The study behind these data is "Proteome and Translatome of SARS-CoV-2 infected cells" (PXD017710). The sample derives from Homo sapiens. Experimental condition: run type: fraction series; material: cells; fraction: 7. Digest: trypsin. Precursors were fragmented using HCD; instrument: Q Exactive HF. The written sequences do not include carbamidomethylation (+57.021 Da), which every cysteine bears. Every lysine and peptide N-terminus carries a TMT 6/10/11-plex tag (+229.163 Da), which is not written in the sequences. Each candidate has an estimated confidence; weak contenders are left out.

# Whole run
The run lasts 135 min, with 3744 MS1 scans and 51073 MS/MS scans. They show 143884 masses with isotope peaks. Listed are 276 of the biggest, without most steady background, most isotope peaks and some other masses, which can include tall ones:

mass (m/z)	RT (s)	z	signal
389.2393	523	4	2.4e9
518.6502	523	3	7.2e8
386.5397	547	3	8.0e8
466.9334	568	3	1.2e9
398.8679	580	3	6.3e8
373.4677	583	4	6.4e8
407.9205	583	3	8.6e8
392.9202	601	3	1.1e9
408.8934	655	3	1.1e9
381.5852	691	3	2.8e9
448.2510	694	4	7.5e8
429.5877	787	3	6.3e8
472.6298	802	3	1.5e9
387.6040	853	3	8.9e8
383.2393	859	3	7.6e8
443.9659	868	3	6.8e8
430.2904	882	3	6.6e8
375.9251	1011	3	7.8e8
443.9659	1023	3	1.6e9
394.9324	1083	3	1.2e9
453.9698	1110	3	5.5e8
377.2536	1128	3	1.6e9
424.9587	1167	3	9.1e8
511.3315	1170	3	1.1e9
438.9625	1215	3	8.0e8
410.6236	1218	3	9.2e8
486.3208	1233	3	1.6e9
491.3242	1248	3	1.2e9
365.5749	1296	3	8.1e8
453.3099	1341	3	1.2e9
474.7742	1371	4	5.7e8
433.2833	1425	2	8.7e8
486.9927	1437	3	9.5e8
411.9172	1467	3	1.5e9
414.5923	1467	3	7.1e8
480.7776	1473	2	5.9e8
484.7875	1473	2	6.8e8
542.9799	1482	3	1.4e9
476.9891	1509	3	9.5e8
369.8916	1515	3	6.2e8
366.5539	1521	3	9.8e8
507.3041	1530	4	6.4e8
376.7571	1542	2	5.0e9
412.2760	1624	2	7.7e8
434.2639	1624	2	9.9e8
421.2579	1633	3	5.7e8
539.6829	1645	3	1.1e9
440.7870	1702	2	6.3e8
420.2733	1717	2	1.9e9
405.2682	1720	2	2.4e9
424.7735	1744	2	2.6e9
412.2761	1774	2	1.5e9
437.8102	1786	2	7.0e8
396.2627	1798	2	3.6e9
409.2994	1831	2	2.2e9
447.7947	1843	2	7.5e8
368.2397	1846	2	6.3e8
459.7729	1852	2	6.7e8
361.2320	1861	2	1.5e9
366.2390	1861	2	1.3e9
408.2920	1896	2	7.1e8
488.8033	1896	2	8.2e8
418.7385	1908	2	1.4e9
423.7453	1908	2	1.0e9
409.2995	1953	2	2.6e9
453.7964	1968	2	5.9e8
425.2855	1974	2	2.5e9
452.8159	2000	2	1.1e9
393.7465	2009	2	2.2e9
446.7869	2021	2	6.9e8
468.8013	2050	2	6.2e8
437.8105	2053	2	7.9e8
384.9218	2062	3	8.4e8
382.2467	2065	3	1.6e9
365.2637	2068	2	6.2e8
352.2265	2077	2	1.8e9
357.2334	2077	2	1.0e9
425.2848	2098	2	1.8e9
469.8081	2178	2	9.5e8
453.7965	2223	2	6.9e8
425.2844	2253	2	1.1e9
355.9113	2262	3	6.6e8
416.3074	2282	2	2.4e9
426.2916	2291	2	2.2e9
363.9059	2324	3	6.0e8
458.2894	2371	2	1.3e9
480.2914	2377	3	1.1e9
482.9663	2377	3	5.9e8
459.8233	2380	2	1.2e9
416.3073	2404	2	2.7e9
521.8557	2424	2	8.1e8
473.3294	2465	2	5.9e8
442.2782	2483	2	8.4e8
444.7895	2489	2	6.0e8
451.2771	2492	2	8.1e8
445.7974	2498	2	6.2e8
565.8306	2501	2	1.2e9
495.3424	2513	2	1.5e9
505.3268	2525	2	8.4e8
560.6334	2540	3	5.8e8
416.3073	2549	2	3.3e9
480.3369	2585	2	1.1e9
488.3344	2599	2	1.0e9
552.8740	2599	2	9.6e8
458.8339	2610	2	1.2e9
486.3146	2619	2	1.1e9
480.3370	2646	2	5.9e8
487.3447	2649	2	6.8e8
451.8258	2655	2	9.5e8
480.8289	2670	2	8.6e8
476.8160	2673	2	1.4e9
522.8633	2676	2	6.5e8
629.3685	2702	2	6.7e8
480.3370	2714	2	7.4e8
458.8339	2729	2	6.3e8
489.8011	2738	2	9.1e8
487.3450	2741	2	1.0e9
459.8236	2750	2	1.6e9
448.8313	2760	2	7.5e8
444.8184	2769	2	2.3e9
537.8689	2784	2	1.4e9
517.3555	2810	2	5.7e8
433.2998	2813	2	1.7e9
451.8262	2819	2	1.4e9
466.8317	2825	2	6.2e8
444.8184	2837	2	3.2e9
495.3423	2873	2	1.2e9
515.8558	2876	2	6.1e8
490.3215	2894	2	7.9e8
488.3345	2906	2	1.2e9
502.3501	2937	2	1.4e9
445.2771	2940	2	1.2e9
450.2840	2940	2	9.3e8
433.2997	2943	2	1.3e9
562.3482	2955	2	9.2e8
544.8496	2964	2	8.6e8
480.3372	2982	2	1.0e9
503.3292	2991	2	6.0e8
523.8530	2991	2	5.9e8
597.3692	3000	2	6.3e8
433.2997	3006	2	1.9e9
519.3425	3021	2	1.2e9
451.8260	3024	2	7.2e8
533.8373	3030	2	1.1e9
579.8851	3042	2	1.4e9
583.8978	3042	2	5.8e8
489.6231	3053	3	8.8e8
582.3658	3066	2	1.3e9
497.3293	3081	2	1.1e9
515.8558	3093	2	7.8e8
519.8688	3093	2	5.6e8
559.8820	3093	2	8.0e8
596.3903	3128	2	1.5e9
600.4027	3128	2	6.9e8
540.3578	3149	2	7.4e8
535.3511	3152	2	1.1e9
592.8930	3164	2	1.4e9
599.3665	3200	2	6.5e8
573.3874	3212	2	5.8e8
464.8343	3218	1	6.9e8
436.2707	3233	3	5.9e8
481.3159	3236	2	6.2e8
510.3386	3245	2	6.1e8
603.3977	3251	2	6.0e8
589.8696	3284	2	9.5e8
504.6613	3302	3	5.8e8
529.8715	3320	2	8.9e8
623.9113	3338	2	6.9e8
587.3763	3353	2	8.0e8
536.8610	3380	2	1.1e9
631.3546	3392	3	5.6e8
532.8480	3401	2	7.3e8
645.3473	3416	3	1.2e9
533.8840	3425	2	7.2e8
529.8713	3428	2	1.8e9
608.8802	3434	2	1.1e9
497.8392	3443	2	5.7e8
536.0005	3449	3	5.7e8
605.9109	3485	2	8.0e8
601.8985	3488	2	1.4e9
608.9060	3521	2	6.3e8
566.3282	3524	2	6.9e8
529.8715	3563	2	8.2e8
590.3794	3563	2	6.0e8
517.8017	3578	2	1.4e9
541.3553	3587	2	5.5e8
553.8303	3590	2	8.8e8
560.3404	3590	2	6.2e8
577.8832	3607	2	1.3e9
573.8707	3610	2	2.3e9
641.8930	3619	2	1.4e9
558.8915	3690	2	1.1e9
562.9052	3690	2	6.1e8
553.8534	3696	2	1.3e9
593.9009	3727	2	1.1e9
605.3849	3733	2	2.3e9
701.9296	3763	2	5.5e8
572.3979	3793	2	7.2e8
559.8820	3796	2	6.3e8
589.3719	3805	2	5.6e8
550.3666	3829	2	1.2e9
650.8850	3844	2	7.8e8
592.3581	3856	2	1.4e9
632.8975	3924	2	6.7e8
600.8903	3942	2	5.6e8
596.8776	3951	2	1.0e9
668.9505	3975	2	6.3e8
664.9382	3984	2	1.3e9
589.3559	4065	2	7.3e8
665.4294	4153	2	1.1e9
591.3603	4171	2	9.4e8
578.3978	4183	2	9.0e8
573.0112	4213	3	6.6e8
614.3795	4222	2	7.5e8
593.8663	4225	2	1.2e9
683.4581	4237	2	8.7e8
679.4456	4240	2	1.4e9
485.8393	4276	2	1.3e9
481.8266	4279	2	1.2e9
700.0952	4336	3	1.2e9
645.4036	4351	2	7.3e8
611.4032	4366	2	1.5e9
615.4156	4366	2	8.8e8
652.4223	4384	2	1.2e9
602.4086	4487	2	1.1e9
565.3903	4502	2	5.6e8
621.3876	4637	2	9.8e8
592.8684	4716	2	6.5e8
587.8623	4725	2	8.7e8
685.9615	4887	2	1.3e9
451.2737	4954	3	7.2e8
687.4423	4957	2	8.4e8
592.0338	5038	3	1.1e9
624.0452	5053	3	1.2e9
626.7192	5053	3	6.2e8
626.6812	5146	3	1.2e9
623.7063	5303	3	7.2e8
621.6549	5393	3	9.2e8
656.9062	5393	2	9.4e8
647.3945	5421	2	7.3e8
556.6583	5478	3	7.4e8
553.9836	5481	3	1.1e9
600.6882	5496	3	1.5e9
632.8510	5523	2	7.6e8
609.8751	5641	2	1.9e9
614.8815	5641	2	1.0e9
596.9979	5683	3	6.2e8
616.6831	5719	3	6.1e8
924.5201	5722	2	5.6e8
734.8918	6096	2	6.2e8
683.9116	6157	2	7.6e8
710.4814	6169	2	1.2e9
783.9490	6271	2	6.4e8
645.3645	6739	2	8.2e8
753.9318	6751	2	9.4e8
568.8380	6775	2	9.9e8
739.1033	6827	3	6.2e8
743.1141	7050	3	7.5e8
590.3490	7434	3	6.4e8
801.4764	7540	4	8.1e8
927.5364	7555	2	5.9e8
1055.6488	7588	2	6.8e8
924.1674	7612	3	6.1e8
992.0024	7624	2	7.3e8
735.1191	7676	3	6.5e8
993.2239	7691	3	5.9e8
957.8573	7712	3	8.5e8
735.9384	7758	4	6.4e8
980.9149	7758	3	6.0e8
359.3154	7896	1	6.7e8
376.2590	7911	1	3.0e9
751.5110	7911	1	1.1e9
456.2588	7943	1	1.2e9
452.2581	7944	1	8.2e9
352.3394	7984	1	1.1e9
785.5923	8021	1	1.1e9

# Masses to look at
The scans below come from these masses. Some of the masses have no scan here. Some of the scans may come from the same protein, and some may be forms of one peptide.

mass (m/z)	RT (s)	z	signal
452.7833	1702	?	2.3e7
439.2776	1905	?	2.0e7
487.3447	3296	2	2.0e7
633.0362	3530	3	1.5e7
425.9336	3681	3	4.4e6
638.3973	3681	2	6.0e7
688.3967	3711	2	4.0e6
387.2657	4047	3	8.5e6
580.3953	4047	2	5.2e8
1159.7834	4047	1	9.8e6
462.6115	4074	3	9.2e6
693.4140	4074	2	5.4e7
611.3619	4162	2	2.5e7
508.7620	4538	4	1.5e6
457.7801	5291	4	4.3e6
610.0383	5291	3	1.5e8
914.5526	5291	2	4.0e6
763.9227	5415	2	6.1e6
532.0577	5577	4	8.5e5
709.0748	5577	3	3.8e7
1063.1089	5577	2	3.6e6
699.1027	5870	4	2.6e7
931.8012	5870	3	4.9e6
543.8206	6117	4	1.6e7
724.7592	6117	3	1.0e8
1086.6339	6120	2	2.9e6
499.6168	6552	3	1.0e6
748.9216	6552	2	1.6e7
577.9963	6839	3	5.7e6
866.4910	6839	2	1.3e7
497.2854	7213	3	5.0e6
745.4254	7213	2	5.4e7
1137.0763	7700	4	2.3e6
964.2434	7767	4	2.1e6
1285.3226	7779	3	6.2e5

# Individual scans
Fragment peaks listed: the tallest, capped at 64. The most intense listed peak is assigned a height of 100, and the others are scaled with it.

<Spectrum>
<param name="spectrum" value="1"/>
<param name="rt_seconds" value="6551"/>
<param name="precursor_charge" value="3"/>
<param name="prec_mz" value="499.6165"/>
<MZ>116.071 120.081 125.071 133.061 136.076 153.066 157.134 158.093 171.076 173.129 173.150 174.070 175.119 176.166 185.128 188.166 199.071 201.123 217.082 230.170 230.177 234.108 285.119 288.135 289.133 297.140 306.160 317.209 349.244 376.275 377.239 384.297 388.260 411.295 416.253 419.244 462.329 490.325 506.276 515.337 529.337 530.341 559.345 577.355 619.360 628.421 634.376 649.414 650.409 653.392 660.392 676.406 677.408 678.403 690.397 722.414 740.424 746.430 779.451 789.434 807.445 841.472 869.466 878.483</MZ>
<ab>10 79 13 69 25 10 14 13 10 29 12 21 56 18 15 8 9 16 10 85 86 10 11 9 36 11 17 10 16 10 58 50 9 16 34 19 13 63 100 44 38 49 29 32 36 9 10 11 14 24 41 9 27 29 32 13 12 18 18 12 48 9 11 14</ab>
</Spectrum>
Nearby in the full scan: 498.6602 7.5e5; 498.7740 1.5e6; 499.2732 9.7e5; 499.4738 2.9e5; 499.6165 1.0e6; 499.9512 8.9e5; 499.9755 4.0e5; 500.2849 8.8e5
Peak identities: F immonium = 120.081; internal AI-CO = 157.134; y1-NH3 = 158.093; internal LS-CO = 173.129; y1 = 175.119; internal AI = 185.128; internal LS = 201.123; cleaved tag = 230.170; y2-NH3 = 289.133; y2 = 306.160; a1 = 349.244; b1 = 377.239; y3 = 419.244; a2 = 462.329; b2 = 490.325; y4 = 506.276; b3-H2O = 559.345; b3 = 577.355; y5 = 619.360; a4 = 650.409; b4-H2O = 660.392; b4 = 678.403; y6 = 690.397; a5 = 779.451; b5-H2O = 789.434; b5 = 807.445; b6 = 878.483
Best candidate: FLSTEAISIMR (99%)
From: Serine/threonine-protein kinase N2 (PKN2, Q16513)

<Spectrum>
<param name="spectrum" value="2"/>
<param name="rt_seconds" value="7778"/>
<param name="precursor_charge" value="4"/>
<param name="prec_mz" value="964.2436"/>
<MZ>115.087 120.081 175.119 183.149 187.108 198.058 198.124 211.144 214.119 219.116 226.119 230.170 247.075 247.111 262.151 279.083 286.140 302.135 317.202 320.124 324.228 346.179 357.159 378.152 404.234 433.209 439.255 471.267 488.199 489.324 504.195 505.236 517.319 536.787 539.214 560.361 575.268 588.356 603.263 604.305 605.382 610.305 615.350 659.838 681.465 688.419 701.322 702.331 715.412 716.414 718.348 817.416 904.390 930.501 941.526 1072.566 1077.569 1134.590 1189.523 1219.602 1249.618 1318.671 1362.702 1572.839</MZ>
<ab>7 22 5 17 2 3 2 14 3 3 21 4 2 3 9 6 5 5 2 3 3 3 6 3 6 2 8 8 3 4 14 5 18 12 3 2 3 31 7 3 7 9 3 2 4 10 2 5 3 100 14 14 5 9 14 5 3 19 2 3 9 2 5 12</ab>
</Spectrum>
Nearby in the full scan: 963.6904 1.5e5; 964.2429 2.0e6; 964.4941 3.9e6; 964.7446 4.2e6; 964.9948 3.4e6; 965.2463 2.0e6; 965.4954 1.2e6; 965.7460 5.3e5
Peak identities: F immonium = 120.081; y1 = 175.119; internal PL-CO = 183.149; internal VS = 187.108; internal QP-CO = 198.124; internal PL = 211.144; internal VN = 214.119; internal M[Oxidation]V-CO = 219.116; internal QP = 226.119; cleaved tag = 230.170; internal DM = 247.075; internal M[Oxidation]V = 247.111; y2 = 262.151; internal MM[Oxidation] = 279.083; internal DVA = 286.140; internal VSD = 302.135; b1 = 317.202; internal DGF = 320.124; internal PLL = 324.228; internal M[Oxidation]VV = 346.179; internal PQM = 357.159; internal MM[Oxidation]V = 378.152; b2 = 404.234; internal M[Oxidation]VVS = 433.209; internal PLLD = 439.255; a3 = 489.324; internal PQMM[Oxidation] = 504.195; y4 = 505.236; b3 = 517.319; a4 = 560.361; b4 = 588.356; internal PQMM[Oxidation]V = 603.263; y5 = 604.305; a5 = 688.419; y6-NH3 = 701.322; internal PQMM[Oxidation]VV = 702.331; b5 = 716.414; y6 = 718.348; y7 = 817.416; y8 = 930.501; b7 = 941.526; b8 = 1072.566; y9 = 1077.569; y10 = 1134.590; b9 = 1219.602; y11 = 1249.618; b10 = 1318.671; y12 = 1362.702; y14 = 1572.839
Best candidate: SSLAQPQMM[Oxidation]VVSDVADMFVPLLDGFLVNVNESR (99%)
From: Protein transport protein Sec24C (SEC24C, P53992)

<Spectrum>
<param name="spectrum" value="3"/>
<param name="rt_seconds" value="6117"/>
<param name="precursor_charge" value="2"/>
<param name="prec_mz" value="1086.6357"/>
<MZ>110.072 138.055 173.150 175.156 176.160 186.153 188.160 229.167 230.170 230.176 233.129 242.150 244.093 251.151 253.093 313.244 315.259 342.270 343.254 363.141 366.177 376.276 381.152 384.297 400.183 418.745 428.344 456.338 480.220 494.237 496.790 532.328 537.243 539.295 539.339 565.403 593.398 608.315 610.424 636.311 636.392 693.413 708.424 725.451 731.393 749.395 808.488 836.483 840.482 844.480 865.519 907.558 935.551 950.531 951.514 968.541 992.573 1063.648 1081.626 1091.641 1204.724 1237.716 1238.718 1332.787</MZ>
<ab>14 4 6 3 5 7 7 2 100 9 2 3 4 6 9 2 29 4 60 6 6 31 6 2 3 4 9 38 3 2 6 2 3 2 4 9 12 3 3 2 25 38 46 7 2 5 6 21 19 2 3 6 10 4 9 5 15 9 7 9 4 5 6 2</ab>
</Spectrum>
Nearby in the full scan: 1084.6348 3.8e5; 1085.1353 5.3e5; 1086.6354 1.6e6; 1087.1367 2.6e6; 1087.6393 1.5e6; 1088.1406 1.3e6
Peak identities: H immonium = 110.072; cleaved tag = 230.170; internal IQ = 242.150; internal DQ = 244.093; internal LH = 251.151; internal HD = 253.093; a1 = 315.259; b1 = 343.254; internal LHD = 366.177; y1 = 376.276; internal HDQ = 381.152; internal DQVG = 400.183; a2 = 428.344; b2 = 456.338; internal HDQV = 480.220; internal LHDQ = 494.237; b7++ = 496.790; y2 = 539.339; a3 = 565.403; b3 = 593.398; y3 = 636.392; y4 = 693.413; b4 = 708.424; a5 = 808.488; b5 = 836.483; y5 = 840.482; a6 = 907.558; b6 = 935.551; y6-NH3 = 951.514; y6 = 968.541; b7 = 992.573; a8 = 1063.648; y7 = 1081.626; b8 = 1091.641; b9 = 1204.724; y9 = 1237.716; y9 M+1 = 1238.718; b10 = 1332.787
Best candidate: LLHDQVGVIQFGPYK (99%)
From: Coatomer subunit alpha (COPA, P53621)

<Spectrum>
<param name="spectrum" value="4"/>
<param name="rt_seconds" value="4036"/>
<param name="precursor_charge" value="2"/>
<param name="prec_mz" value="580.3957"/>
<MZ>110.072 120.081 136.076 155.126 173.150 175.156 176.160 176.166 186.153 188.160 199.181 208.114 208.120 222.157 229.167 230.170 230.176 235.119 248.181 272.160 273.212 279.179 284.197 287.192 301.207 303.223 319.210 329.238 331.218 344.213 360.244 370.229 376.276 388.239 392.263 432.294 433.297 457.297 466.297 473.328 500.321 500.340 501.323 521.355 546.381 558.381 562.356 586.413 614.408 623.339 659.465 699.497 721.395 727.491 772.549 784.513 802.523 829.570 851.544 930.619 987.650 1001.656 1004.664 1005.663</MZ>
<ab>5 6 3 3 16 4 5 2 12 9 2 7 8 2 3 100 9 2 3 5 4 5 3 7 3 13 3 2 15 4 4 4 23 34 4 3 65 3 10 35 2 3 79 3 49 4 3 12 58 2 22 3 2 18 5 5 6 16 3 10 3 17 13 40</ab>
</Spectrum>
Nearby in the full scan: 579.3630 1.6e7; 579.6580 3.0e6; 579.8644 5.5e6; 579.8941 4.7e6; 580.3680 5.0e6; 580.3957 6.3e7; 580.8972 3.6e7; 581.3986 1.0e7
Peak identities: cleaved tag = 230.170; internal GLI = 284.197; a1 = 303.223; b1 = 331.218; a2 = 360.244; b2-H2O = 370.229; y1 = 376.276; b2 = 388.239; y2 = 433.297; a3 = 473.328; b3 = 501.323; y3 = 546.381; a4 = 586.413; b4 = 614.408; y4 = 659.465; a5 = 699.497; b5 = 727.491; y5 = 772.549; b6 = 784.513; y6 = 829.570
Best candidate: TGLIIGK (99%)
From: Far upstream element-binding protein 1 (FUBP1, Q96AE4)

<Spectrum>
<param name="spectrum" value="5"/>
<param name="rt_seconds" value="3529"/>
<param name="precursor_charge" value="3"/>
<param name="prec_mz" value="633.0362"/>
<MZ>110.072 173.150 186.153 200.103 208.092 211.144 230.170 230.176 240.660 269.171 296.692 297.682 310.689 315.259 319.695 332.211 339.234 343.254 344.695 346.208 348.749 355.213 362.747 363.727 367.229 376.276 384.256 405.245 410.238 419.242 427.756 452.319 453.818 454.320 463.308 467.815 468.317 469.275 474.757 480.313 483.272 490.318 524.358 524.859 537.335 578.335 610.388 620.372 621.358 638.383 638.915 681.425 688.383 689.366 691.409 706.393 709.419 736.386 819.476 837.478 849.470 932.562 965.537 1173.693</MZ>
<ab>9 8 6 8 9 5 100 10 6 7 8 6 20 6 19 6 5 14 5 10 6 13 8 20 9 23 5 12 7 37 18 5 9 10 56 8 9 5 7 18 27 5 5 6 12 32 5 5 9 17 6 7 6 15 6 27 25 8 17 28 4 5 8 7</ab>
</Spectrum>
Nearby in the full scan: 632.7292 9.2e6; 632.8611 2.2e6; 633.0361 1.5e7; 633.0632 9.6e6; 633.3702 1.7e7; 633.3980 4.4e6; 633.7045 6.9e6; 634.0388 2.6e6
Peak identities: H immonium = 110.072; internal AQ = 200.103; cleaved tag = 230.170; b2++ = 240.660; b3++ = 269.171; b4-H2O++ = 310.689; a1 = 315.259; b4++ = 319.695; b1 = 343.254; y4-H2O++ = 344.695; b5-H2O++ = 346.208; b5++ = 355.213; y1 = 376.276; y5++ = 410.238; b6++ = 419.242; a2 = 452.319; y2 = 463.308; b7-NH3++ = 474.757; b2 = 480.313; b7++ = 483.272; b3 = 537.335; y3 = 578.335; a4 = 610.388; b4-H2O = 620.372; y9-H2O++ = 621.358; b4 = 638.383; a5 = 681.425; y4-H2O = 688.383; y4-NH3 = 689.366; b5-H2O = 691.409; y4 = 706.393; b5 = 709.419; y5 = 819.476; b6 = 837.478; y6 = 932.562; b7 = 965.537; b9-H2O = 1173.693
Best candidate: LHGTAQQLLQDSK (99%)
From: Serine/threonine-protein kinase N2 (PKN2, Q16513)

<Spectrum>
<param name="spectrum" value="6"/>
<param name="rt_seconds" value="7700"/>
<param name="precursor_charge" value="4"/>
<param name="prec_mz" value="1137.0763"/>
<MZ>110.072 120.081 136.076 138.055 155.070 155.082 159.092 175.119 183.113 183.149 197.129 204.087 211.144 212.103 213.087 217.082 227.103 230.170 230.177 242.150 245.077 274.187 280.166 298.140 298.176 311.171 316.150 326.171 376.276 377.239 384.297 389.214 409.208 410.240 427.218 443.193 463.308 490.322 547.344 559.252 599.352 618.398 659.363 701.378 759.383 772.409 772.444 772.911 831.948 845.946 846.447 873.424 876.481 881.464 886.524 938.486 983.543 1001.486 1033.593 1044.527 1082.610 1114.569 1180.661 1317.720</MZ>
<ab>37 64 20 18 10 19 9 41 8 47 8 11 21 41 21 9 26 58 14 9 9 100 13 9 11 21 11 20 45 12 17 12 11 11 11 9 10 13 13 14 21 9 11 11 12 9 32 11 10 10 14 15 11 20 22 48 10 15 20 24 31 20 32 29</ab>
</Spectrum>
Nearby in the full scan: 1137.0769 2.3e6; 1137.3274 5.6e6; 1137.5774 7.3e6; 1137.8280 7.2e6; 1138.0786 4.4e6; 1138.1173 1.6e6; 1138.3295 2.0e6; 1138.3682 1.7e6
Peak identities: H immonium = 110.072; F immonium = 120.081; internal GP = 155.082; y1 = 175.119; internal PI-CO = 183.149; internal PI = 211.144; internal NP = 212.103; internal PD = 213.087; internal SE = 217.082; internal PE = 227.103; cleaved tag = 230.170; internal IQ = 242.150; internal DE = 245.077; y2 = 274.187; internal PIS-H2O = 280.166; internal SEV-H2O = 298.140; internal PIS = 298.176; internal SEV = 316.150; internal PID = 326.171; b1 = 377.239; y3 = 389.214; internal PISE = 427.218; b2 = 490.322; b3 = 547.344; internal PEFAN = 559.252; y5 = 599.352; b9++ = 659.363; y6 = 759.383; b11++ = 772.409; b11++ M+1 = 772.911; b12++ = 845.946; b12++ M+1 = 846.447; y7 = 873.424; b13++ = 881.464; b6 = 886.524; b14++ = 938.486; y8 = 1001.486; b7 = 1033.593; b16++ = 1044.527; y9 = 1114.569; b8 = 1180.661; b9 = 1317.720
Best candidate: FLGPEIFFHPEFANPDFTQPISEVVDEVIQNCPIDVR (99%)
From: Actin-related protein 3 (ACTR3, P61158)

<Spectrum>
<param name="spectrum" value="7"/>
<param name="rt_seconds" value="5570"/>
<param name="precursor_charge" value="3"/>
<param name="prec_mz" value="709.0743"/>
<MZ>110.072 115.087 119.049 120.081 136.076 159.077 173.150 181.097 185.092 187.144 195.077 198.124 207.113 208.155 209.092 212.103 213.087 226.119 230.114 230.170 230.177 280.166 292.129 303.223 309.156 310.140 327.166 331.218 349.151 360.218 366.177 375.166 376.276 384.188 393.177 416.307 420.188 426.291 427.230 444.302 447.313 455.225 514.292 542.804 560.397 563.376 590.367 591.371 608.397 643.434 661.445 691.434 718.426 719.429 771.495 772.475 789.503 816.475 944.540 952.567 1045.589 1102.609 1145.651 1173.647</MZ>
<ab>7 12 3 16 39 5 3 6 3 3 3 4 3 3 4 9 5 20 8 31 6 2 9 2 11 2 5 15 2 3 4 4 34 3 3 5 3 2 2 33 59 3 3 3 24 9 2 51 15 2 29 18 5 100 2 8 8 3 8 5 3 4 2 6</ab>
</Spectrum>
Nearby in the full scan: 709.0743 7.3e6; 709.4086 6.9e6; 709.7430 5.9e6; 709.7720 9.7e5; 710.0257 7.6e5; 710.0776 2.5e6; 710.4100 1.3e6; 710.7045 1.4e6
Peak identities: F immonium = 120.081; Y immonium = 136.076; internal TG = 159.077; internal QP-CO = 198.124; internal QT-H2O = 212.103; internal QP = 226.119; internal QT = 230.114; cleaved tag = 230.170; internal YQ = 292.129; a1 = 303.223; internal PQT-H2O = 309.156; internal PQT = 327.166; b1 = 331.218; internal YQT-H2O = 375.166; y1 = 376.276; internal PQTG = 384.188; internal YQT = 393.177; a2 = 416.307; internal GAYQ = 420.188; b2-H2O = 426.291; b2 = 444.302; y2 = 447.313; internal QPQT = 455.225; y3 = 560.397; a3 = 563.376; b3 = 591.371; y4-H2O = 643.434; y4 = 661.445; a4 = 691.434; b4 = 719.429; y5-H2O = 771.495; y5-NH3 = 772.475; y5 = 789.503; b5 = 816.475; b6 = 944.540; y6 = 952.567; b7 = 1045.589; b8 = 1102.609; a9 = 1145.651; b9 = 1173.647
Best candidate: TLFQPQTGAYQTLAK (99%)
From: Protein transport protein Sec24C (SEC24C, P53992)

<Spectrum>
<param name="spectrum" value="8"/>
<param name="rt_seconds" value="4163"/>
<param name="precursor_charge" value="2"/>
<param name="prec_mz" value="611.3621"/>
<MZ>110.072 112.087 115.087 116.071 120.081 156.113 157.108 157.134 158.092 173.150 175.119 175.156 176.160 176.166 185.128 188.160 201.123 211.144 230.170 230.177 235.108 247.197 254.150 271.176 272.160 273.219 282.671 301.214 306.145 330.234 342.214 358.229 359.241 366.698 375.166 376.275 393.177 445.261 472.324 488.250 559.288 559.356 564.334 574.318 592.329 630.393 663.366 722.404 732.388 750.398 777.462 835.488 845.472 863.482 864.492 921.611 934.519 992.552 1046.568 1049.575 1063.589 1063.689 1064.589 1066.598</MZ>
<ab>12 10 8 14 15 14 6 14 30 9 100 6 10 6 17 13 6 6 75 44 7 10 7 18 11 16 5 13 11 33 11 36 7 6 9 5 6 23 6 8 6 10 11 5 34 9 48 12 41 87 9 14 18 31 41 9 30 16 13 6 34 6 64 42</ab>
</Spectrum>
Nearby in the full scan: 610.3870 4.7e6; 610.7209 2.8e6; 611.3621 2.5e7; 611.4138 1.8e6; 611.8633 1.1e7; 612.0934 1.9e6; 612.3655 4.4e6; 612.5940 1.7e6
Peak identities: R-NH3 immonium = 112.087; F immonium = 120.081; y1-H2O = 157.108; internal LA-CO = 157.134; y1-NH3 = 158.092; y1 = 175.119; internal LA = 185.128; internal SL = 201.123; cleaved tag = 230.170; internal SF = 235.108; internal ASL-H2O = 254.150; y2-NH3 = 271.176; internal ASL = 272.160; internal SFA = 306.145; a1 = 330.234; y3-NH3 = 342.214; b1 = 358.229; y3 = 359.241; internal SFAS = 393.177; b2 = 445.261; y4 = 472.324; y5 = 559.356; a3 = 564.334; b3-H2O = 574.318; b3 = 592.329; y6 = 630.393; b4 = 663.366; a5 = 722.404; b5-H2O = 732.388; b5 = 750.398; y7 = 777.462; a6 = 835.488; b6-H2O = 845.472; b6 = 863.482; y8 = 864.492; b7 = 934.519
Best candidate: QSFASLALR (99%)
From: Ankyrin-3 (ANK3, Q12955)

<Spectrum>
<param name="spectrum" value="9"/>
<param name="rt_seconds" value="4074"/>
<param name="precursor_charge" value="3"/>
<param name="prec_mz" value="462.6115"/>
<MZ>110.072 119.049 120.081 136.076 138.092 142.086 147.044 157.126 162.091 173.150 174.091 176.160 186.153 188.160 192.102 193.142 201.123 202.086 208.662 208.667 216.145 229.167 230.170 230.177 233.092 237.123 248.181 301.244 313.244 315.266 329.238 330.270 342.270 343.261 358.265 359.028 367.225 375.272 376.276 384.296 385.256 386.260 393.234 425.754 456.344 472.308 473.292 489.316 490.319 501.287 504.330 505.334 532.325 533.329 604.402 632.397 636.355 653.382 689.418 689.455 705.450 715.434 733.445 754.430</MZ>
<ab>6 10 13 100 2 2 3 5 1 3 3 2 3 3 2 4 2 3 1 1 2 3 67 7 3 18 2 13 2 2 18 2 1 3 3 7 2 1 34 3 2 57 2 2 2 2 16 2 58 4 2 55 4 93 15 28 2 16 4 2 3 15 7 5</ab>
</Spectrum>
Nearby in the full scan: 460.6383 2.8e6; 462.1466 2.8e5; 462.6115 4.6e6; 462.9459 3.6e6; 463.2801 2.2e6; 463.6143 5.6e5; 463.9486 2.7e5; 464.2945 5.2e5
Peak identities: F immonium = 120.081; Y immonium = 136.076; internal VT = 201.123; cleaved tag = 230.170; a1 = 301.244; b1 = 329.238; a2 = 358.265; y1 = 376.276; b2 = 386.260; y2-H2O = 472.308; y2-NH3 = 473.292; y2 = 490.319; a3 = 505.334; b3 = 533.329; a4 = 604.402; b4 = 632.397; y3-NH3 = 636.355; y3 = 653.382; a5 = 705.450; b5-H2O = 715.434; b5 = 733.445; y4 = 754.430
Best candidate: VGFVTYNK (99%)
From: Protein transport protein Sec24C (SEC24C, P53992)

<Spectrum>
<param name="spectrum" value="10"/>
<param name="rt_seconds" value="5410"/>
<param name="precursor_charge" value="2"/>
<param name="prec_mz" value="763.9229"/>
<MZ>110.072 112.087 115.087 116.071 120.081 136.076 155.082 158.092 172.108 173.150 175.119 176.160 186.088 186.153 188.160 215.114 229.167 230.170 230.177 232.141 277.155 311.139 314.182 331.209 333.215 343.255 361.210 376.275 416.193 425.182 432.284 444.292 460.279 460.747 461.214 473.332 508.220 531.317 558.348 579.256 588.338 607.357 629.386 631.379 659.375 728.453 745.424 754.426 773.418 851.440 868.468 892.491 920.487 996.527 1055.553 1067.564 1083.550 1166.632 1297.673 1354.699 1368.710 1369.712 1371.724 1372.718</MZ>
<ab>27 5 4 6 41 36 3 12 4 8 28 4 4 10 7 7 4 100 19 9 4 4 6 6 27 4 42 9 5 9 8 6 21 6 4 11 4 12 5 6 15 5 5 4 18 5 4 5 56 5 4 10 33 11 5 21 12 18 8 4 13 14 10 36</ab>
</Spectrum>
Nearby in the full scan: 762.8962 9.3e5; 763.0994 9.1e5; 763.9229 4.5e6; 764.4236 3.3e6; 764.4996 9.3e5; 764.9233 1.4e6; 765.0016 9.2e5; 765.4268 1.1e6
Peak identities: R-NH3 immonium = 112.087; F immonium = 120.081; Y immonium = 136.076; y1-NH3 = 158.092; y1 = 175.119; internal AN = 186.088; y2-NH3 = 215.114; cleaved tag = 230.170; y2 = 232.141; internal YI = 277.155; internal FY = 311.139; y3-NH3 = 314.182; y3 = 331.209; a1 = 333.215; b1 = 361.210; internal NFY = 425.182; a2 = 432.284; y4 = 444.292; b2 = 460.279; b3 = 531.317; b4 = 588.338; y5 = 607.357; a5 = 631.379; b5 = 659.375; a6 = 745.424; y6 = 754.426; b6 = 773.418; y7-NH3 = 851.440; y7 = 868.468; a7 = 892.491; b7 = 920.487; y9 = 996.527; a8 = 1055.553; y10 = 1067.564; b8 = 1083.550; y11 = 1166.632
Best candidate: MVAGANFYIVGR (99%)
From: Bifunctional 3'-phosphoadenosine 5'-phosphosulfate synthase 1 (PAPSS1, O43252)

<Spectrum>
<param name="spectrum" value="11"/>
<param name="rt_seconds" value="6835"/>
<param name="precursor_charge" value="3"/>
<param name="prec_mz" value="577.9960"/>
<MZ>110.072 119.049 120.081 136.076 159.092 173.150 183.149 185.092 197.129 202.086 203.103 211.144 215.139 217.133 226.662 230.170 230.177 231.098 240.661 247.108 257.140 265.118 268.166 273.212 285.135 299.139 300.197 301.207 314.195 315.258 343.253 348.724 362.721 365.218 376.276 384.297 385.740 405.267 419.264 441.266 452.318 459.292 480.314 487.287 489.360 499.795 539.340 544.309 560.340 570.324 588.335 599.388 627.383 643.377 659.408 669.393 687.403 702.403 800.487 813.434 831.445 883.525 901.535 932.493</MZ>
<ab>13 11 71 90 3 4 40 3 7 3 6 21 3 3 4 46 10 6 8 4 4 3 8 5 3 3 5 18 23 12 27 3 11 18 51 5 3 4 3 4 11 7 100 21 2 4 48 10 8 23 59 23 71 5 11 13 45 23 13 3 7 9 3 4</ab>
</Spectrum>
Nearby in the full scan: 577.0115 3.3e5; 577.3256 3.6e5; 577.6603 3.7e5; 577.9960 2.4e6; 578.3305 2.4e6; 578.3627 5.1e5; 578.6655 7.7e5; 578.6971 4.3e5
Peak identities: Y immonium = 136.076; W immonium = 159.092; internal LT-H2O = 197.129; internal TE-CO = 203.103; internal LT = 215.139; cleaved tag = 230.170; internal TE = 231.098; a1 = 273.212; b1 = 301.207; y1 = 376.276; a2 = 459.292; b2 = 487.287; y2 = 539.340; a3 = 560.340; b3-H2O = 570.324; b3 = 588.335; a4 = 659.408; b4-H2O = 669.393; b4 = 687.403; y3 = 702.403; b5 = 800.487; y4-H2O = 813.434; y4 = 831.445; b6-H2O = 883.525; b6 = 901.535; y5 = 932.493
Best candidate: AWTVLTEYYK (99%)
From: Bifunctional 3'-phosphoadenosine 5'-phosphosulfate synthase 1 (PAPSS1, O43252)

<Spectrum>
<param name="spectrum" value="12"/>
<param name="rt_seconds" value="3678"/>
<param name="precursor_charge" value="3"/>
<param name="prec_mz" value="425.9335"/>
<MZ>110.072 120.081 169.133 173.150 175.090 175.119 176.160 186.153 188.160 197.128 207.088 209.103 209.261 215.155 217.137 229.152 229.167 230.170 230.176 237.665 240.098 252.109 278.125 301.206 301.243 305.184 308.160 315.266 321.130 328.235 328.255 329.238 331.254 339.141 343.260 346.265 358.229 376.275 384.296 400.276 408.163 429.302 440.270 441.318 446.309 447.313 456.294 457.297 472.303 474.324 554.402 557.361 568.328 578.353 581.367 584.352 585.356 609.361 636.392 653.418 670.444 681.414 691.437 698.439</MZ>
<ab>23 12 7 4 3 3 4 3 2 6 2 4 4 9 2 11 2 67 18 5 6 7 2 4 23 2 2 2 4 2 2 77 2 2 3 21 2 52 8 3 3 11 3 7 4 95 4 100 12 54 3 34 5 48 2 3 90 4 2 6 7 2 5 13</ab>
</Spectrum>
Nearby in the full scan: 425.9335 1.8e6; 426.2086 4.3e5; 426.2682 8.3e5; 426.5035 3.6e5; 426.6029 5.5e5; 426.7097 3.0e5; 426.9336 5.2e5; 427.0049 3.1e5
Peak identities: cleaved tag = 230.170; a1 = 301.243; b1 = 329.238; y1 = 376.275; a2 = 429.302; b2-NH3 = 440.270; y2 = 447.313; b2 = 457.297; a3 = 557.361; b3-NH3 = 568.328; y3 = 578.353; b3 = 585.356; a4 = 670.444; b4-NH3 = 681.414; y4 = 691.437; b4 = 698.439
Best candidate: VQQLMAK (99%)
From: Eukaryotic translation initiation factor 4 gamma 1 (EIF4G1, Q04637)

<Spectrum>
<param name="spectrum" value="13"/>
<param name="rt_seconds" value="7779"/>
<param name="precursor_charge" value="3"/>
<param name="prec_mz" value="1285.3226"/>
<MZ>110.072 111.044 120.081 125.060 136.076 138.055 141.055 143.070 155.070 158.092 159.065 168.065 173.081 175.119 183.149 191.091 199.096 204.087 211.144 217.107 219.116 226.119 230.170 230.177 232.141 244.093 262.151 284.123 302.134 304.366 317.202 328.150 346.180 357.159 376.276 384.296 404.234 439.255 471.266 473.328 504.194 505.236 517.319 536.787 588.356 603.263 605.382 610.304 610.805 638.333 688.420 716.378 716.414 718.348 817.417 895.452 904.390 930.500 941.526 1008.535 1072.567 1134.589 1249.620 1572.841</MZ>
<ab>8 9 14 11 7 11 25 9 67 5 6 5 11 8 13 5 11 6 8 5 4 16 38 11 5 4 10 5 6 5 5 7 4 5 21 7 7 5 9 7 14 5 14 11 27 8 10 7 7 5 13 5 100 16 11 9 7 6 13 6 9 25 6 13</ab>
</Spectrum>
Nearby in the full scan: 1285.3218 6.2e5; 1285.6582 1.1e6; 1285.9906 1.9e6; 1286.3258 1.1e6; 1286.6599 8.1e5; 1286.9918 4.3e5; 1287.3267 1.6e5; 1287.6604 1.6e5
The same neutral mass as scan 2, in a different charge state and at about the same time. Recurring here: that scan's y2, y4, y6, y7, y8, y10, y11 and y14.
Peak identities: F immonium = 120.081; y1-NH3 = 158.092; y1 = 175.119; cleaved tag = 230.170; y2 = 262.151; internal VSD-H2O = 284.123; internal VSD = 302.134; b1 = 317.202; internal M[Oxidation]VV = 346.180; internal PQM = 357.159; b2 = 404.234; internal PLLD = 439.255; internal PQMM[Oxidation] = 504.194; y4 = 505.236; b3 = 517.319; b4 = 588.356; internal PQMM[Oxidation]V = 603.263; a5 = 688.420; b5 = 716.414; y6 = 718.348; y7 = 817.417; y8 = 930.500; b7 = 941.526; b8 = 1072.567; y10 = 1134.589; y11 = 1249.620; y14 = 1572.841
Best candidate: SSLAQPQMM[Oxidation]VVSDVADMFVPLLDGFLVNVNESR (95%)
From: Protein transport protein Sec24C (SEC24C, P53992)

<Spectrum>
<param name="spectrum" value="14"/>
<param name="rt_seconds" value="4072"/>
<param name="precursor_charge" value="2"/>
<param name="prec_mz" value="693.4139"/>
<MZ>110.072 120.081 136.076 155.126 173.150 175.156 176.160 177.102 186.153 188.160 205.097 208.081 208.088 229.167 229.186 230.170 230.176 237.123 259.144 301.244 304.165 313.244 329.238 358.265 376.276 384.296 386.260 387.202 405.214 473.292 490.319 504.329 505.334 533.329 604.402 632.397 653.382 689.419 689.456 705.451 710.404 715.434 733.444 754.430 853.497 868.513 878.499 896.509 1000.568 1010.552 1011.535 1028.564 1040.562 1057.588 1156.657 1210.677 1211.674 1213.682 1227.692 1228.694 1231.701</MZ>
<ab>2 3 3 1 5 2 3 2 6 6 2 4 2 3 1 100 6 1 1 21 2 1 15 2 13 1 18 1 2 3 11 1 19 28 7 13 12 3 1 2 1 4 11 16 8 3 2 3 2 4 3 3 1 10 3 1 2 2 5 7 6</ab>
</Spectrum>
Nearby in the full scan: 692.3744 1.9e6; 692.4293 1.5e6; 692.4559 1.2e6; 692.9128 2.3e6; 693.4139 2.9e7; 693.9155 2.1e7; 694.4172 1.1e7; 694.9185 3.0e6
Same neutral mass as scan 9, at another charge and at about the same time. Shared peaks include that scan's b2, b3, b4, b5, y1, y2, y3 and y4.
Peak identities: F immonium = 120.081; Y immonium = 136.076; internal GF-CO = 177.102; internal GF = 205.097; cleaved tag = 230.170; a1 = 301.244; internal GFV = 304.165; b1 = 329.238; a2 = 358.265; y1 = 376.276; b2 = 386.260; internal GFVT = 405.214; y2-NH3 = 473.292; y2 = 490.319; a3 = 505.334; b3 = 533.329; a4 = 604.402; b4 = 632.397; y3 = 653.382; a5 = 705.451; b5-H2O = 715.434; b5 = 733.444; y4 = 754.430; y5 = 853.497; a6 = 868.513; b6-H2O = 878.499; b6 = 896.509; y6 = 1000.568; b7 = 1010.552; y7-NH3 = 1040.562; y7 = 1057.588
Best candidate: VGFVTYNK (99%)
From: Protein transport protein Sec24C (SEC24C, P53992)

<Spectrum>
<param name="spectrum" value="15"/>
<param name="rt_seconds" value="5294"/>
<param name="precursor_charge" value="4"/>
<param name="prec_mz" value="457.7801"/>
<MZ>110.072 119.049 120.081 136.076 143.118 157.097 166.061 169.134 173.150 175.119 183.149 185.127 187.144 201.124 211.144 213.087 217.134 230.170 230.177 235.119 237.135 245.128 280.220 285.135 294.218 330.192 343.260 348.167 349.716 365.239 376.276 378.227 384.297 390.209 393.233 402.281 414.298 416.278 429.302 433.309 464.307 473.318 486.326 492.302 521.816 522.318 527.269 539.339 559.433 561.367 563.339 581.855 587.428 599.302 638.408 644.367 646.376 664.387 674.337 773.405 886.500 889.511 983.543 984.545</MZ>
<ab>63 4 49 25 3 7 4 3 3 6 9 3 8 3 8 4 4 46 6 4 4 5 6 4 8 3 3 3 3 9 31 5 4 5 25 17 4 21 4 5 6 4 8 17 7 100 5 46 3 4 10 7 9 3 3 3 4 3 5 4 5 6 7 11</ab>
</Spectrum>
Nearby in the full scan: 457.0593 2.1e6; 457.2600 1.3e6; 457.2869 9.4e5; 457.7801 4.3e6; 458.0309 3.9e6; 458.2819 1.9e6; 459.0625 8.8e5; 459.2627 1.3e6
Peak identities: F immonium = 120.081; Y immonium = 136.076; internal PD = 213.087; internal PF-CO = 217.134; cleaved tag = 230.170; internal PF = 245.128; b1++ = 294.218; y1 = 376.276; b3++ = 416.278; b5++ = 522.318; y2 = 539.339; a1 = 559.433; b1 = 587.428; y3 = 638.408
Best candidate: KPFPDFVYK (99%)
From: Dihydropyrimidinase-related protein 2 (DPYSL2, Q16555)
Further peaks fit a co-eluting peptide: YVATLGVEVHPLVFHTNR/5 at m/z 457.06, with y1 = 175.119; y3 = 390.209; b2 = 492.302; y4 = 527.269; b3 = 563.339; b4 = 664.387; y5 = 674.337; y6 = 773.405; y8 = 983.543

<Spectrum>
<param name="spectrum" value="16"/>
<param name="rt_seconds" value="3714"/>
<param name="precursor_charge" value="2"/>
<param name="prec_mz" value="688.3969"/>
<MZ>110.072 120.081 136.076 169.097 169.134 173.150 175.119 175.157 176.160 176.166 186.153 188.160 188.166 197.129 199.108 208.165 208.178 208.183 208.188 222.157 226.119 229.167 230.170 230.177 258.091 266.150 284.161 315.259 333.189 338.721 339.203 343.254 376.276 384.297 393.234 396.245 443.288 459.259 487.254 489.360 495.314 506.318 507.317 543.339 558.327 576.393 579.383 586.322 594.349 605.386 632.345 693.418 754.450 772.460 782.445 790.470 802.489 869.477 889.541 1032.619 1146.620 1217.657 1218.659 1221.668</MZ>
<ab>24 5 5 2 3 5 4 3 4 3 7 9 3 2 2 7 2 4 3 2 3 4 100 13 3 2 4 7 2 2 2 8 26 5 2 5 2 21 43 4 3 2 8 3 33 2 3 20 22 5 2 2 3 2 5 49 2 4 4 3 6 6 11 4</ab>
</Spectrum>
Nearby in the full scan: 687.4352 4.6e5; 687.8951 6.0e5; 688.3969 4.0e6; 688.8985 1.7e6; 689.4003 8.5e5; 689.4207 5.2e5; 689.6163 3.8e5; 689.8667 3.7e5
Peak identities: internal VP-CO = 169.134; internal VP = 197.129; cleaved tag = 230.170; internal PVS-H2O = 266.150; internal PVS = 284.161; y1 = 376.276; a2 = 459.259; b2 = 487.254; y2 = 507.317; a3 = 558.327; b3 = 586.322; y3 = 594.349; y4 = 693.418; a5 = 754.450; y5-H2O = 772.460; b5 = 782.445; y5 = 790.470; b6 = 869.477; y6 = 889.541
Best candidate: PCVPVSMK (99%)
From: Ankyrin-3 (ANK3, Q12955)

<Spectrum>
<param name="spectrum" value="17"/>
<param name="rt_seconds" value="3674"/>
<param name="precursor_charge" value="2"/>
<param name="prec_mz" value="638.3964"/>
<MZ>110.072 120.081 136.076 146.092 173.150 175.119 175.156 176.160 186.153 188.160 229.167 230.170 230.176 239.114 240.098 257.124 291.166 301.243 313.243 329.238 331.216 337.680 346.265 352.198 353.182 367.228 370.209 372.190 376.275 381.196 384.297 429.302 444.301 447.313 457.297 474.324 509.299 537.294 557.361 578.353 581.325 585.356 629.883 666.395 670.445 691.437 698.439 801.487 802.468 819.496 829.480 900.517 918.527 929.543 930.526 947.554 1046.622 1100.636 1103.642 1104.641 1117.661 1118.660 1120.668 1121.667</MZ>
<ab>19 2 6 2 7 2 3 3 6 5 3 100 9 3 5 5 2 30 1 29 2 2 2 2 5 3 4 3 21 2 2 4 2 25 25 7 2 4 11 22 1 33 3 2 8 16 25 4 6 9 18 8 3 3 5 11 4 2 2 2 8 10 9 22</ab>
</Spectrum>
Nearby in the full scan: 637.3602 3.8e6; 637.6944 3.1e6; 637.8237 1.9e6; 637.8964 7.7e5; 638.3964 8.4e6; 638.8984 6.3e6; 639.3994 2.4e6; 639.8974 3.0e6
The same neutral mass as scan 12, in a different charge state and at about the same time. Shared peaks include that scan's b1, b2, b3, b4, y1, y2, y3 and y4.
Peak identities: cleaved tag = 230.170; internal QQ = 257.124; a1 = 301.243; b1 = 329.238; internal QQL = 370.209; y1 = 376.275; a2 = 429.302; y2 = 447.313; b2 = 457.297; a3 = 557.361; y3 = 578.353; b3 = 585.356; precursor-NH3++ = 629.883; a4 = 670.445; y4 = 691.437; b4 = 698.439; a5 = 801.487; y5-NH3 = 802.468; y5 = 819.496; b5 = 829.480; b6 = 900.517; y6-NH3 = 930.526; y6 = 947.554
Best candidate: VQQLMAK (99%)
From: Eukaryotic translation initiation factor 4 gamma 1 (EIF4G1, Q04637)

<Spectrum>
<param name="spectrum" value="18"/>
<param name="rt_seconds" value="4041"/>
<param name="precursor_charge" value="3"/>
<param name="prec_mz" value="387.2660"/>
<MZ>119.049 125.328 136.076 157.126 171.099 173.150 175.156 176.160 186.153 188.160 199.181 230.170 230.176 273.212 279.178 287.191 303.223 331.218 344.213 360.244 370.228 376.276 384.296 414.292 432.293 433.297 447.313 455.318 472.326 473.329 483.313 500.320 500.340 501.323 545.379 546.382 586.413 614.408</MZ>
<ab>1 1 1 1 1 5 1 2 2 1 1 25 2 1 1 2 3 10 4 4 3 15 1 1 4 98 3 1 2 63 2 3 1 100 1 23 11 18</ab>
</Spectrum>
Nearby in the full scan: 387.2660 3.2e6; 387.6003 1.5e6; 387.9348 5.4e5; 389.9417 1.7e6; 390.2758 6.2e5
The same neutral mass as scan 4, in a different charge state and at about the same time. Shared peaks include scan 4's b1, b3, b4, y1, y2 and y3.
Peak identities: cleaved tag = 230.170; a1 = 303.223; b1 = 331.218; a2 = 360.244; b2-H2O = 370.228; y1 = 376.276; y2 = 433.297; a3 = 473.329; b3-H2O = 483.313; b3 = 501.323; y3 = 546.382; a4 = 586.413; b4 = 614.408
Best candidate: TGLIIGK (95%)
From: Far upstream element-binding protein 1 (FUBP1, Q96AE4)

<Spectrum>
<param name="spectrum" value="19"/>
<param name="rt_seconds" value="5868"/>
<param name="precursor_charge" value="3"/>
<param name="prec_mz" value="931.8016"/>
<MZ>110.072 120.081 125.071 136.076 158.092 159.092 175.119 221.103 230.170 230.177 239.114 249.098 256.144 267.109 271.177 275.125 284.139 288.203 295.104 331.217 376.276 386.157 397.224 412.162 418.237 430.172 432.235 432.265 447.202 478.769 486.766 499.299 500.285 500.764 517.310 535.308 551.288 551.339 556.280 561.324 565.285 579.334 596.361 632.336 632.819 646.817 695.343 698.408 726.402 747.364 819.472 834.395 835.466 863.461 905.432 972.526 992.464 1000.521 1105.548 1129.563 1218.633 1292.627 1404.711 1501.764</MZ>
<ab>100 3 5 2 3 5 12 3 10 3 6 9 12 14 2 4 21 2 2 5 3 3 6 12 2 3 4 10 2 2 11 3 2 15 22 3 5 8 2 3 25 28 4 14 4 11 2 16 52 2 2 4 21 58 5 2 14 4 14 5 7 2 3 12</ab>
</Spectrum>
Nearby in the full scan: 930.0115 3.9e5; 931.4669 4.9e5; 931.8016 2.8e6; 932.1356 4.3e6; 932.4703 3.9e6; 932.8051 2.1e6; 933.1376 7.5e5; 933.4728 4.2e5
Peak identities: H immonium = 110.072; F immonium = 120.081; Y immonium = 136.076; y1-NH3 = 158.092; W immonium = 159.092; y1 = 175.119; cleaved tag = 230.170; internal HE-CO = 239.114; internal HE-H2O = 249.098; internal PW-CO = 256.144; internal HE = 267.109; y2-NH3 = 271.177; internal HH = 275.125; internal PW = 284.139; y2 = 288.203; b1 = 331.217; internal PWI = 397.224; internal HEY-H2O = 412.162; internal HEY = 430.172; b5++ = 432.235; b2 = 432.265; internal YPW = 447.202; y4-H2O = 499.299; y4-NH3 = 500.285; b6++ = 500.764; y4 = 517.310; a3 = 551.339; b7-H2O++ = 556.280; b3-H2O = 561.324; b7++ = 565.285; b3 = 579.334; y5 = 632.336; b8++ = 646.817; b9++ = 695.343; a4 = 698.408; b4 = 726.402; y6 = 747.364; y7 = 834.395; a5 = 835.466; b5 = 863.461; y8 = 905.432; a6 = 972.526; y9 = 992.464; b6 = 1000.521; y10 = 1105.548; b7 = 1129.563; y11 = 1218.633; b8 = 1292.627; y12 = 1404.711; y13 = 1501.764
Best candidate: TTFFHHEYPWILSASDDQTIR (99%)
From: Coatomer subunit alpha (COPA, P53621)

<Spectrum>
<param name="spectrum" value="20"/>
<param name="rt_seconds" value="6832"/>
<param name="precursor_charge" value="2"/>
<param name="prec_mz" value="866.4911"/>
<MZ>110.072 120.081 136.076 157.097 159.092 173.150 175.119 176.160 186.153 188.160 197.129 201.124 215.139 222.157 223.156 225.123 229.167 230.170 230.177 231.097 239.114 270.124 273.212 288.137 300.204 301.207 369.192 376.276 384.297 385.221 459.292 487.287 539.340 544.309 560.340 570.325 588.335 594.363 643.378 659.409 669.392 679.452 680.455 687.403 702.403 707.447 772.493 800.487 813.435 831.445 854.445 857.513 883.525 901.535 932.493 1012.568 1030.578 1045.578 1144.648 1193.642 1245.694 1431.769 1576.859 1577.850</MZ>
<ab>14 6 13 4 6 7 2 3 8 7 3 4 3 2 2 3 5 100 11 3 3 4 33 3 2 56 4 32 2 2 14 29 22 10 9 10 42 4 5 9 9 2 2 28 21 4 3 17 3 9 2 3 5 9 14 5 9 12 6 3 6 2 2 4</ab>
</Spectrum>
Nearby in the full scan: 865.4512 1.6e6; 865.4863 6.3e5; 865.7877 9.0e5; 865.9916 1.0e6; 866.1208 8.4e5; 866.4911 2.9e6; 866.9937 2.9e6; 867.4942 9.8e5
The same neutral mass as scan 11, at another charge and at about the same time. Recurring here: scan 11's b4, b5, b6, y1, y2, y3, y4 and y5.
Peak identities: Y immonium = 136.076; W immonium = 159.092; internal LT-H2O = 197.129; internal TV = 201.124; internal LT = 215.139; cleaved tag = 230.170; internal TE = 231.097; internal WT-H2O = 270.124; a1 = 273.212; internal WT = 288.137; b1 = 301.207; y1 = 376.276; a2 = 459.292; b2 = 487.287; y2 = 539.340; a3 = 560.340; b3-H2O = 570.325; b3 = 588.335; a4 = 659.409; b4-H2O = 669.392; b4 = 687.403; y3 = 702.403; a5 = 772.493; b5 = 800.487; y4-H2O = 813.435; y4 = 831.445; b6-H2O = 883.525; b6 = 901.535; y5 = 932.493; b7-H2O = 1012.568; b7 = 1030.578; y6 = 1045.578; y7 = 1144.648; b8 = 1193.642; y8 = 1245.694; y9 = 1431.769
Best candidate: AWTVLTEYYK (99%)
From: Bifunctional 3'-phosphoadenosine 5'-phosphosulfate synthase 1 (PAPSS1, O43252)

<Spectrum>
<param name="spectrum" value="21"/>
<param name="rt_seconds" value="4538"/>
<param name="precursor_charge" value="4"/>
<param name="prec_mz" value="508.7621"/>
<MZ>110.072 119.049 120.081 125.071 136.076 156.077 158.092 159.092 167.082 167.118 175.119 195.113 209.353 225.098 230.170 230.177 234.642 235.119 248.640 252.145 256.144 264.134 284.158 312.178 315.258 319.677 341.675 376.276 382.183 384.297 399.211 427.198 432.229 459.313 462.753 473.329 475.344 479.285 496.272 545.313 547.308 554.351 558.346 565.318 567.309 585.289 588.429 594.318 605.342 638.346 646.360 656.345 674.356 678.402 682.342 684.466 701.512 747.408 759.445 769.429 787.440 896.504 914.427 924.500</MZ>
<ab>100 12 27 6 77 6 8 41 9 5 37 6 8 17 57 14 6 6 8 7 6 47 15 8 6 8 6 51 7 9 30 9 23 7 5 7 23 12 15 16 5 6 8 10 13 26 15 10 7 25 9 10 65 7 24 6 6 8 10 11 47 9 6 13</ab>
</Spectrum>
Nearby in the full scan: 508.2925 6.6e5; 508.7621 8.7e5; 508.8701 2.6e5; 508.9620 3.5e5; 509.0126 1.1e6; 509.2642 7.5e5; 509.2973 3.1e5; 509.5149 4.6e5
Peak identities: none
Best candidate: no reliable match

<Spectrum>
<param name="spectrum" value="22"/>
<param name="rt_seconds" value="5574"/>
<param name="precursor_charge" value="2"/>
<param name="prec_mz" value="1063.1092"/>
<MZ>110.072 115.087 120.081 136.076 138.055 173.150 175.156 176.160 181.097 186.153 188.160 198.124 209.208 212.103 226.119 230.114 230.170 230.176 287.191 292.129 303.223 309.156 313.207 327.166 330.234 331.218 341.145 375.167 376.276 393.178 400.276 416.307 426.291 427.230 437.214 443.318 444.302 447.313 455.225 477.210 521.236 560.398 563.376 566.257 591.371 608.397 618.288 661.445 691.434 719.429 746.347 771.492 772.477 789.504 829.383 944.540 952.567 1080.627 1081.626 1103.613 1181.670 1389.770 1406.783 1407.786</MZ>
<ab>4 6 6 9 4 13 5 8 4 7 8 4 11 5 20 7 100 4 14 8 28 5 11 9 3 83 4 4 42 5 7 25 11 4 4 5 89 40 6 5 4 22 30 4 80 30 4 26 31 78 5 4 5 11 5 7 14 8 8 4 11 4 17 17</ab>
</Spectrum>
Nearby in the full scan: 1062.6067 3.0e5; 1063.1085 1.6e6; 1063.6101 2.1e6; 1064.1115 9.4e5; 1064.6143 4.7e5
The same neutral mass as scan 7, in a different charge state and at about the same time. Recurring here: scan 7's b4, b6, y1, y2, y3, y4, y5 and y6.
Peak identities: F immonium = 120.081; Y immonium = 136.076; internal QP-CO = 198.124; internal QT-H2O = 212.103; internal QP = 226.119; internal QT = 230.114; cleaved tag = 230.170; internal YQ = 292.129; a1 = 303.223; internal PQT-H2O = 309.156; internal PQT = 327.166; b1 = 331.218; internal YQT-H2O = 375.167; y1 = 376.276; internal YQT = 393.178; a2 = 416.307; b2-H2O = 426.291; b2 = 444.302; y2 = 447.313; internal QPQT = 455.225; y3 = 560.398; a3 = 563.376; b3 = 591.371; internal PQTGAY = 618.288; y4 = 661.445; a4 = 691.434; b4 = 719.429; y5-H2O = 771.492; y5-NH3 = 772.477; y5 = 789.504; b6 = 944.540; y6 = 952.567; y8 = 1080.627; y8 M+1 = 1081.626; y9 = 1181.670; y11-NH3 = 1389.770; y11 = 1406.783; y11 M+1 = 1407.786
Best candidate: TLFQPQTGAYQTLAK (99%)
From: Protein transport protein Sec24C (SEC24C, P53992)

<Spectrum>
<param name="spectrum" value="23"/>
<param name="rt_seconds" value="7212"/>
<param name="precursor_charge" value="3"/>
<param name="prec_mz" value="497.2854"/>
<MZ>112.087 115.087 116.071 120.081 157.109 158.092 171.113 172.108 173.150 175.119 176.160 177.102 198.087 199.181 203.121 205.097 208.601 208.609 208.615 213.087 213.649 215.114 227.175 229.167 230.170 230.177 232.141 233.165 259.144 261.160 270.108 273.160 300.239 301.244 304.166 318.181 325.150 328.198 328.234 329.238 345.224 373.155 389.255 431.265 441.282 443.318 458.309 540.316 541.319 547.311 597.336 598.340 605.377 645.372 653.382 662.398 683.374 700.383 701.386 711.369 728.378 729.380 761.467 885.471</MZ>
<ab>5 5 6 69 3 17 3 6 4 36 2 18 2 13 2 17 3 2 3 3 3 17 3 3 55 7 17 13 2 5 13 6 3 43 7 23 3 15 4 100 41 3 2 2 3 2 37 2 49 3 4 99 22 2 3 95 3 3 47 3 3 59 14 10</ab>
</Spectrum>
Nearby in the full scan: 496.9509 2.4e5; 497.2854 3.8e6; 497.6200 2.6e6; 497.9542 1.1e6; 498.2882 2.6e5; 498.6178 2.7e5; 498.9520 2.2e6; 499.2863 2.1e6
Peak identities: R-NH3 immonium = 112.087; F immonium = 120.081; y1-H2O = 157.109; y1-NH3 = 158.092; internal IG = 171.113; y1 = 175.119; internal GF-CO = 177.102; internal II-CO = 199.181; internal GF = 205.097; internal PD = 213.087; y2-NH3 = 215.114; internal II = 227.175; cleaved tag = 230.170; y2 = 232.141; internal FI-CO = 233.165; internal FI = 261.160; internal PDG = 270.108; a1 = 301.244; internal VGF = 304.166; internal GFI = 318.181; y3-NH3 = 328.198; b1 = 329.238; y3 = 345.224; internal GFII = 431.265; y4-NH3 = 441.282; y4 = 458.309; b3 = 541.319; b4 = 598.340; y5 = 605.377; y6-NH3 = 645.372; y6 = 662.398; a5 = 701.386; b5-H2O = 711.369; b5 = 729.380; y7 = 761.467; b7 = 885.471
Best candidate: VPDGMVGFIIGR (99%)
From: Far upstream element-binding protein 1 (FUBP1, Q96AE4)

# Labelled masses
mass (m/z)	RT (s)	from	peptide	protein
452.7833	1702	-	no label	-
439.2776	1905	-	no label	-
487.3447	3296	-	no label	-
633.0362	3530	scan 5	LHGTAQQLLQDSK	PKN2
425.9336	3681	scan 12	VQQLMAK	EIF4G1
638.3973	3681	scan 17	VQQLMAK	EIF4G1
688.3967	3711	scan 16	PCVPVSMK	ANK3
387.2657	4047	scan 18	TGLIIGK	FUBP1
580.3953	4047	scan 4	TGLIIGK	FUBP1
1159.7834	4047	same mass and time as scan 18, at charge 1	TGLIIGK	FUBP1
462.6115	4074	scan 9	VGFVTYNK	SEC24C
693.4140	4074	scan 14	VGFVTYNK	SEC24C
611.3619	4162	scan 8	QSFASLALR	ANK3
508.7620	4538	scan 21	no label	-
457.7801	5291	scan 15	KPFPDFVYK	DPYSL2
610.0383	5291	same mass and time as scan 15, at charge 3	KPFPDFVYK	DPYSL2
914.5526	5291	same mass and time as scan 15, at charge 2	KPFPDFVYK	DPYSL2
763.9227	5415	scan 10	MVAGANFYIVGR	PAPSS1
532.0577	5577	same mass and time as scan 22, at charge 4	TLFQPQTGAYQTLAK	SEC24C
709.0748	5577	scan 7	TLFQPQTGAYQTLAK	SEC24C
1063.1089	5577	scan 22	TLFQPQTGAYQTLAK	SEC24C
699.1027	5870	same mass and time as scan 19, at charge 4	TTFFHHEYPWILSASDDQTIR	COPA
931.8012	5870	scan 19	TTFFHHEYPWILSASDDQTIR	COPA
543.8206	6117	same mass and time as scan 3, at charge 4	LLHDQVGVIQFGPYK	COPA
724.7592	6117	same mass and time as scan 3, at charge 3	LLHDQVGVIQFGPYK	COPA
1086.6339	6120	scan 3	LLHDQVGVIQFGPYK	COPA
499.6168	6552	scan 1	FLSTEAISIMR	PKN2
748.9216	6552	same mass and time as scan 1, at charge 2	FLSTEAISIMR	PKN2
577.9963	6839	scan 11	AWTVLTEYYK	PAPSS1
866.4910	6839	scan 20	AWTVLTEYYK	PAPSS1
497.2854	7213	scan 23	VPDGMVGFIIGR	FUBP1
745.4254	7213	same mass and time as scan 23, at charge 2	VPDGMVGFIIGR	FUBP1
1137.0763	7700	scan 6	FLGPEIFFHPEFANPDFTQPISEVVDEVIQNCPIDVR	ACTR3
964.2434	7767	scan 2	SSLAQPQMM[Oxidation]VVSDVADMFVPLLDGFLVNVNESR	SEC24C
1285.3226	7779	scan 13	SSLAQPQMM[Oxidation]VVSDVADMFVPLLDGFLVNVNESR	SEC24C

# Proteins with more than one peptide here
- Scans 1 and 5: 2 peptides of Serine/threonine-protein kinase N2 (PKN2, Q16513). These scans cover residues 172-184 and 879-889 of its 984 residues.
- Scans 2, 7, 9, 13, 14 and 22: 3 peptides of Protein transport protein Sec24C (SEC24C, P53992). These scans cover residues 547-554, 563-595 and 671-685 of its 1094 residues.
- Scans 3 and 19: 2 peptides of Coatomer subunit alpha (COPA, P53621). These scans cover residues 98-118 and 942-956 of its 1224 residues.
- Scans 4, 18 and 23: 2 peptides of Far upstream element-binding protein 1 (FUBP1, Q96AE4). These scans cover residues 107-118 and 388-394 of its 644 residues.
- Scans 8 and 16: 2 peptides of Ankyrin-3 (ANK3, Q12955). These scans cover residues 1458-1466 and 4320-4327 of its 4377 residues.
- Scans 10, 11 and 20: 2 peptides of Bifunctional 3'-phosphoadenosine 5'-phosphosulfate synthase 1 (PAPSS1, O43252). These scans cover residues 511-522 and 610-619 of its 624 residues.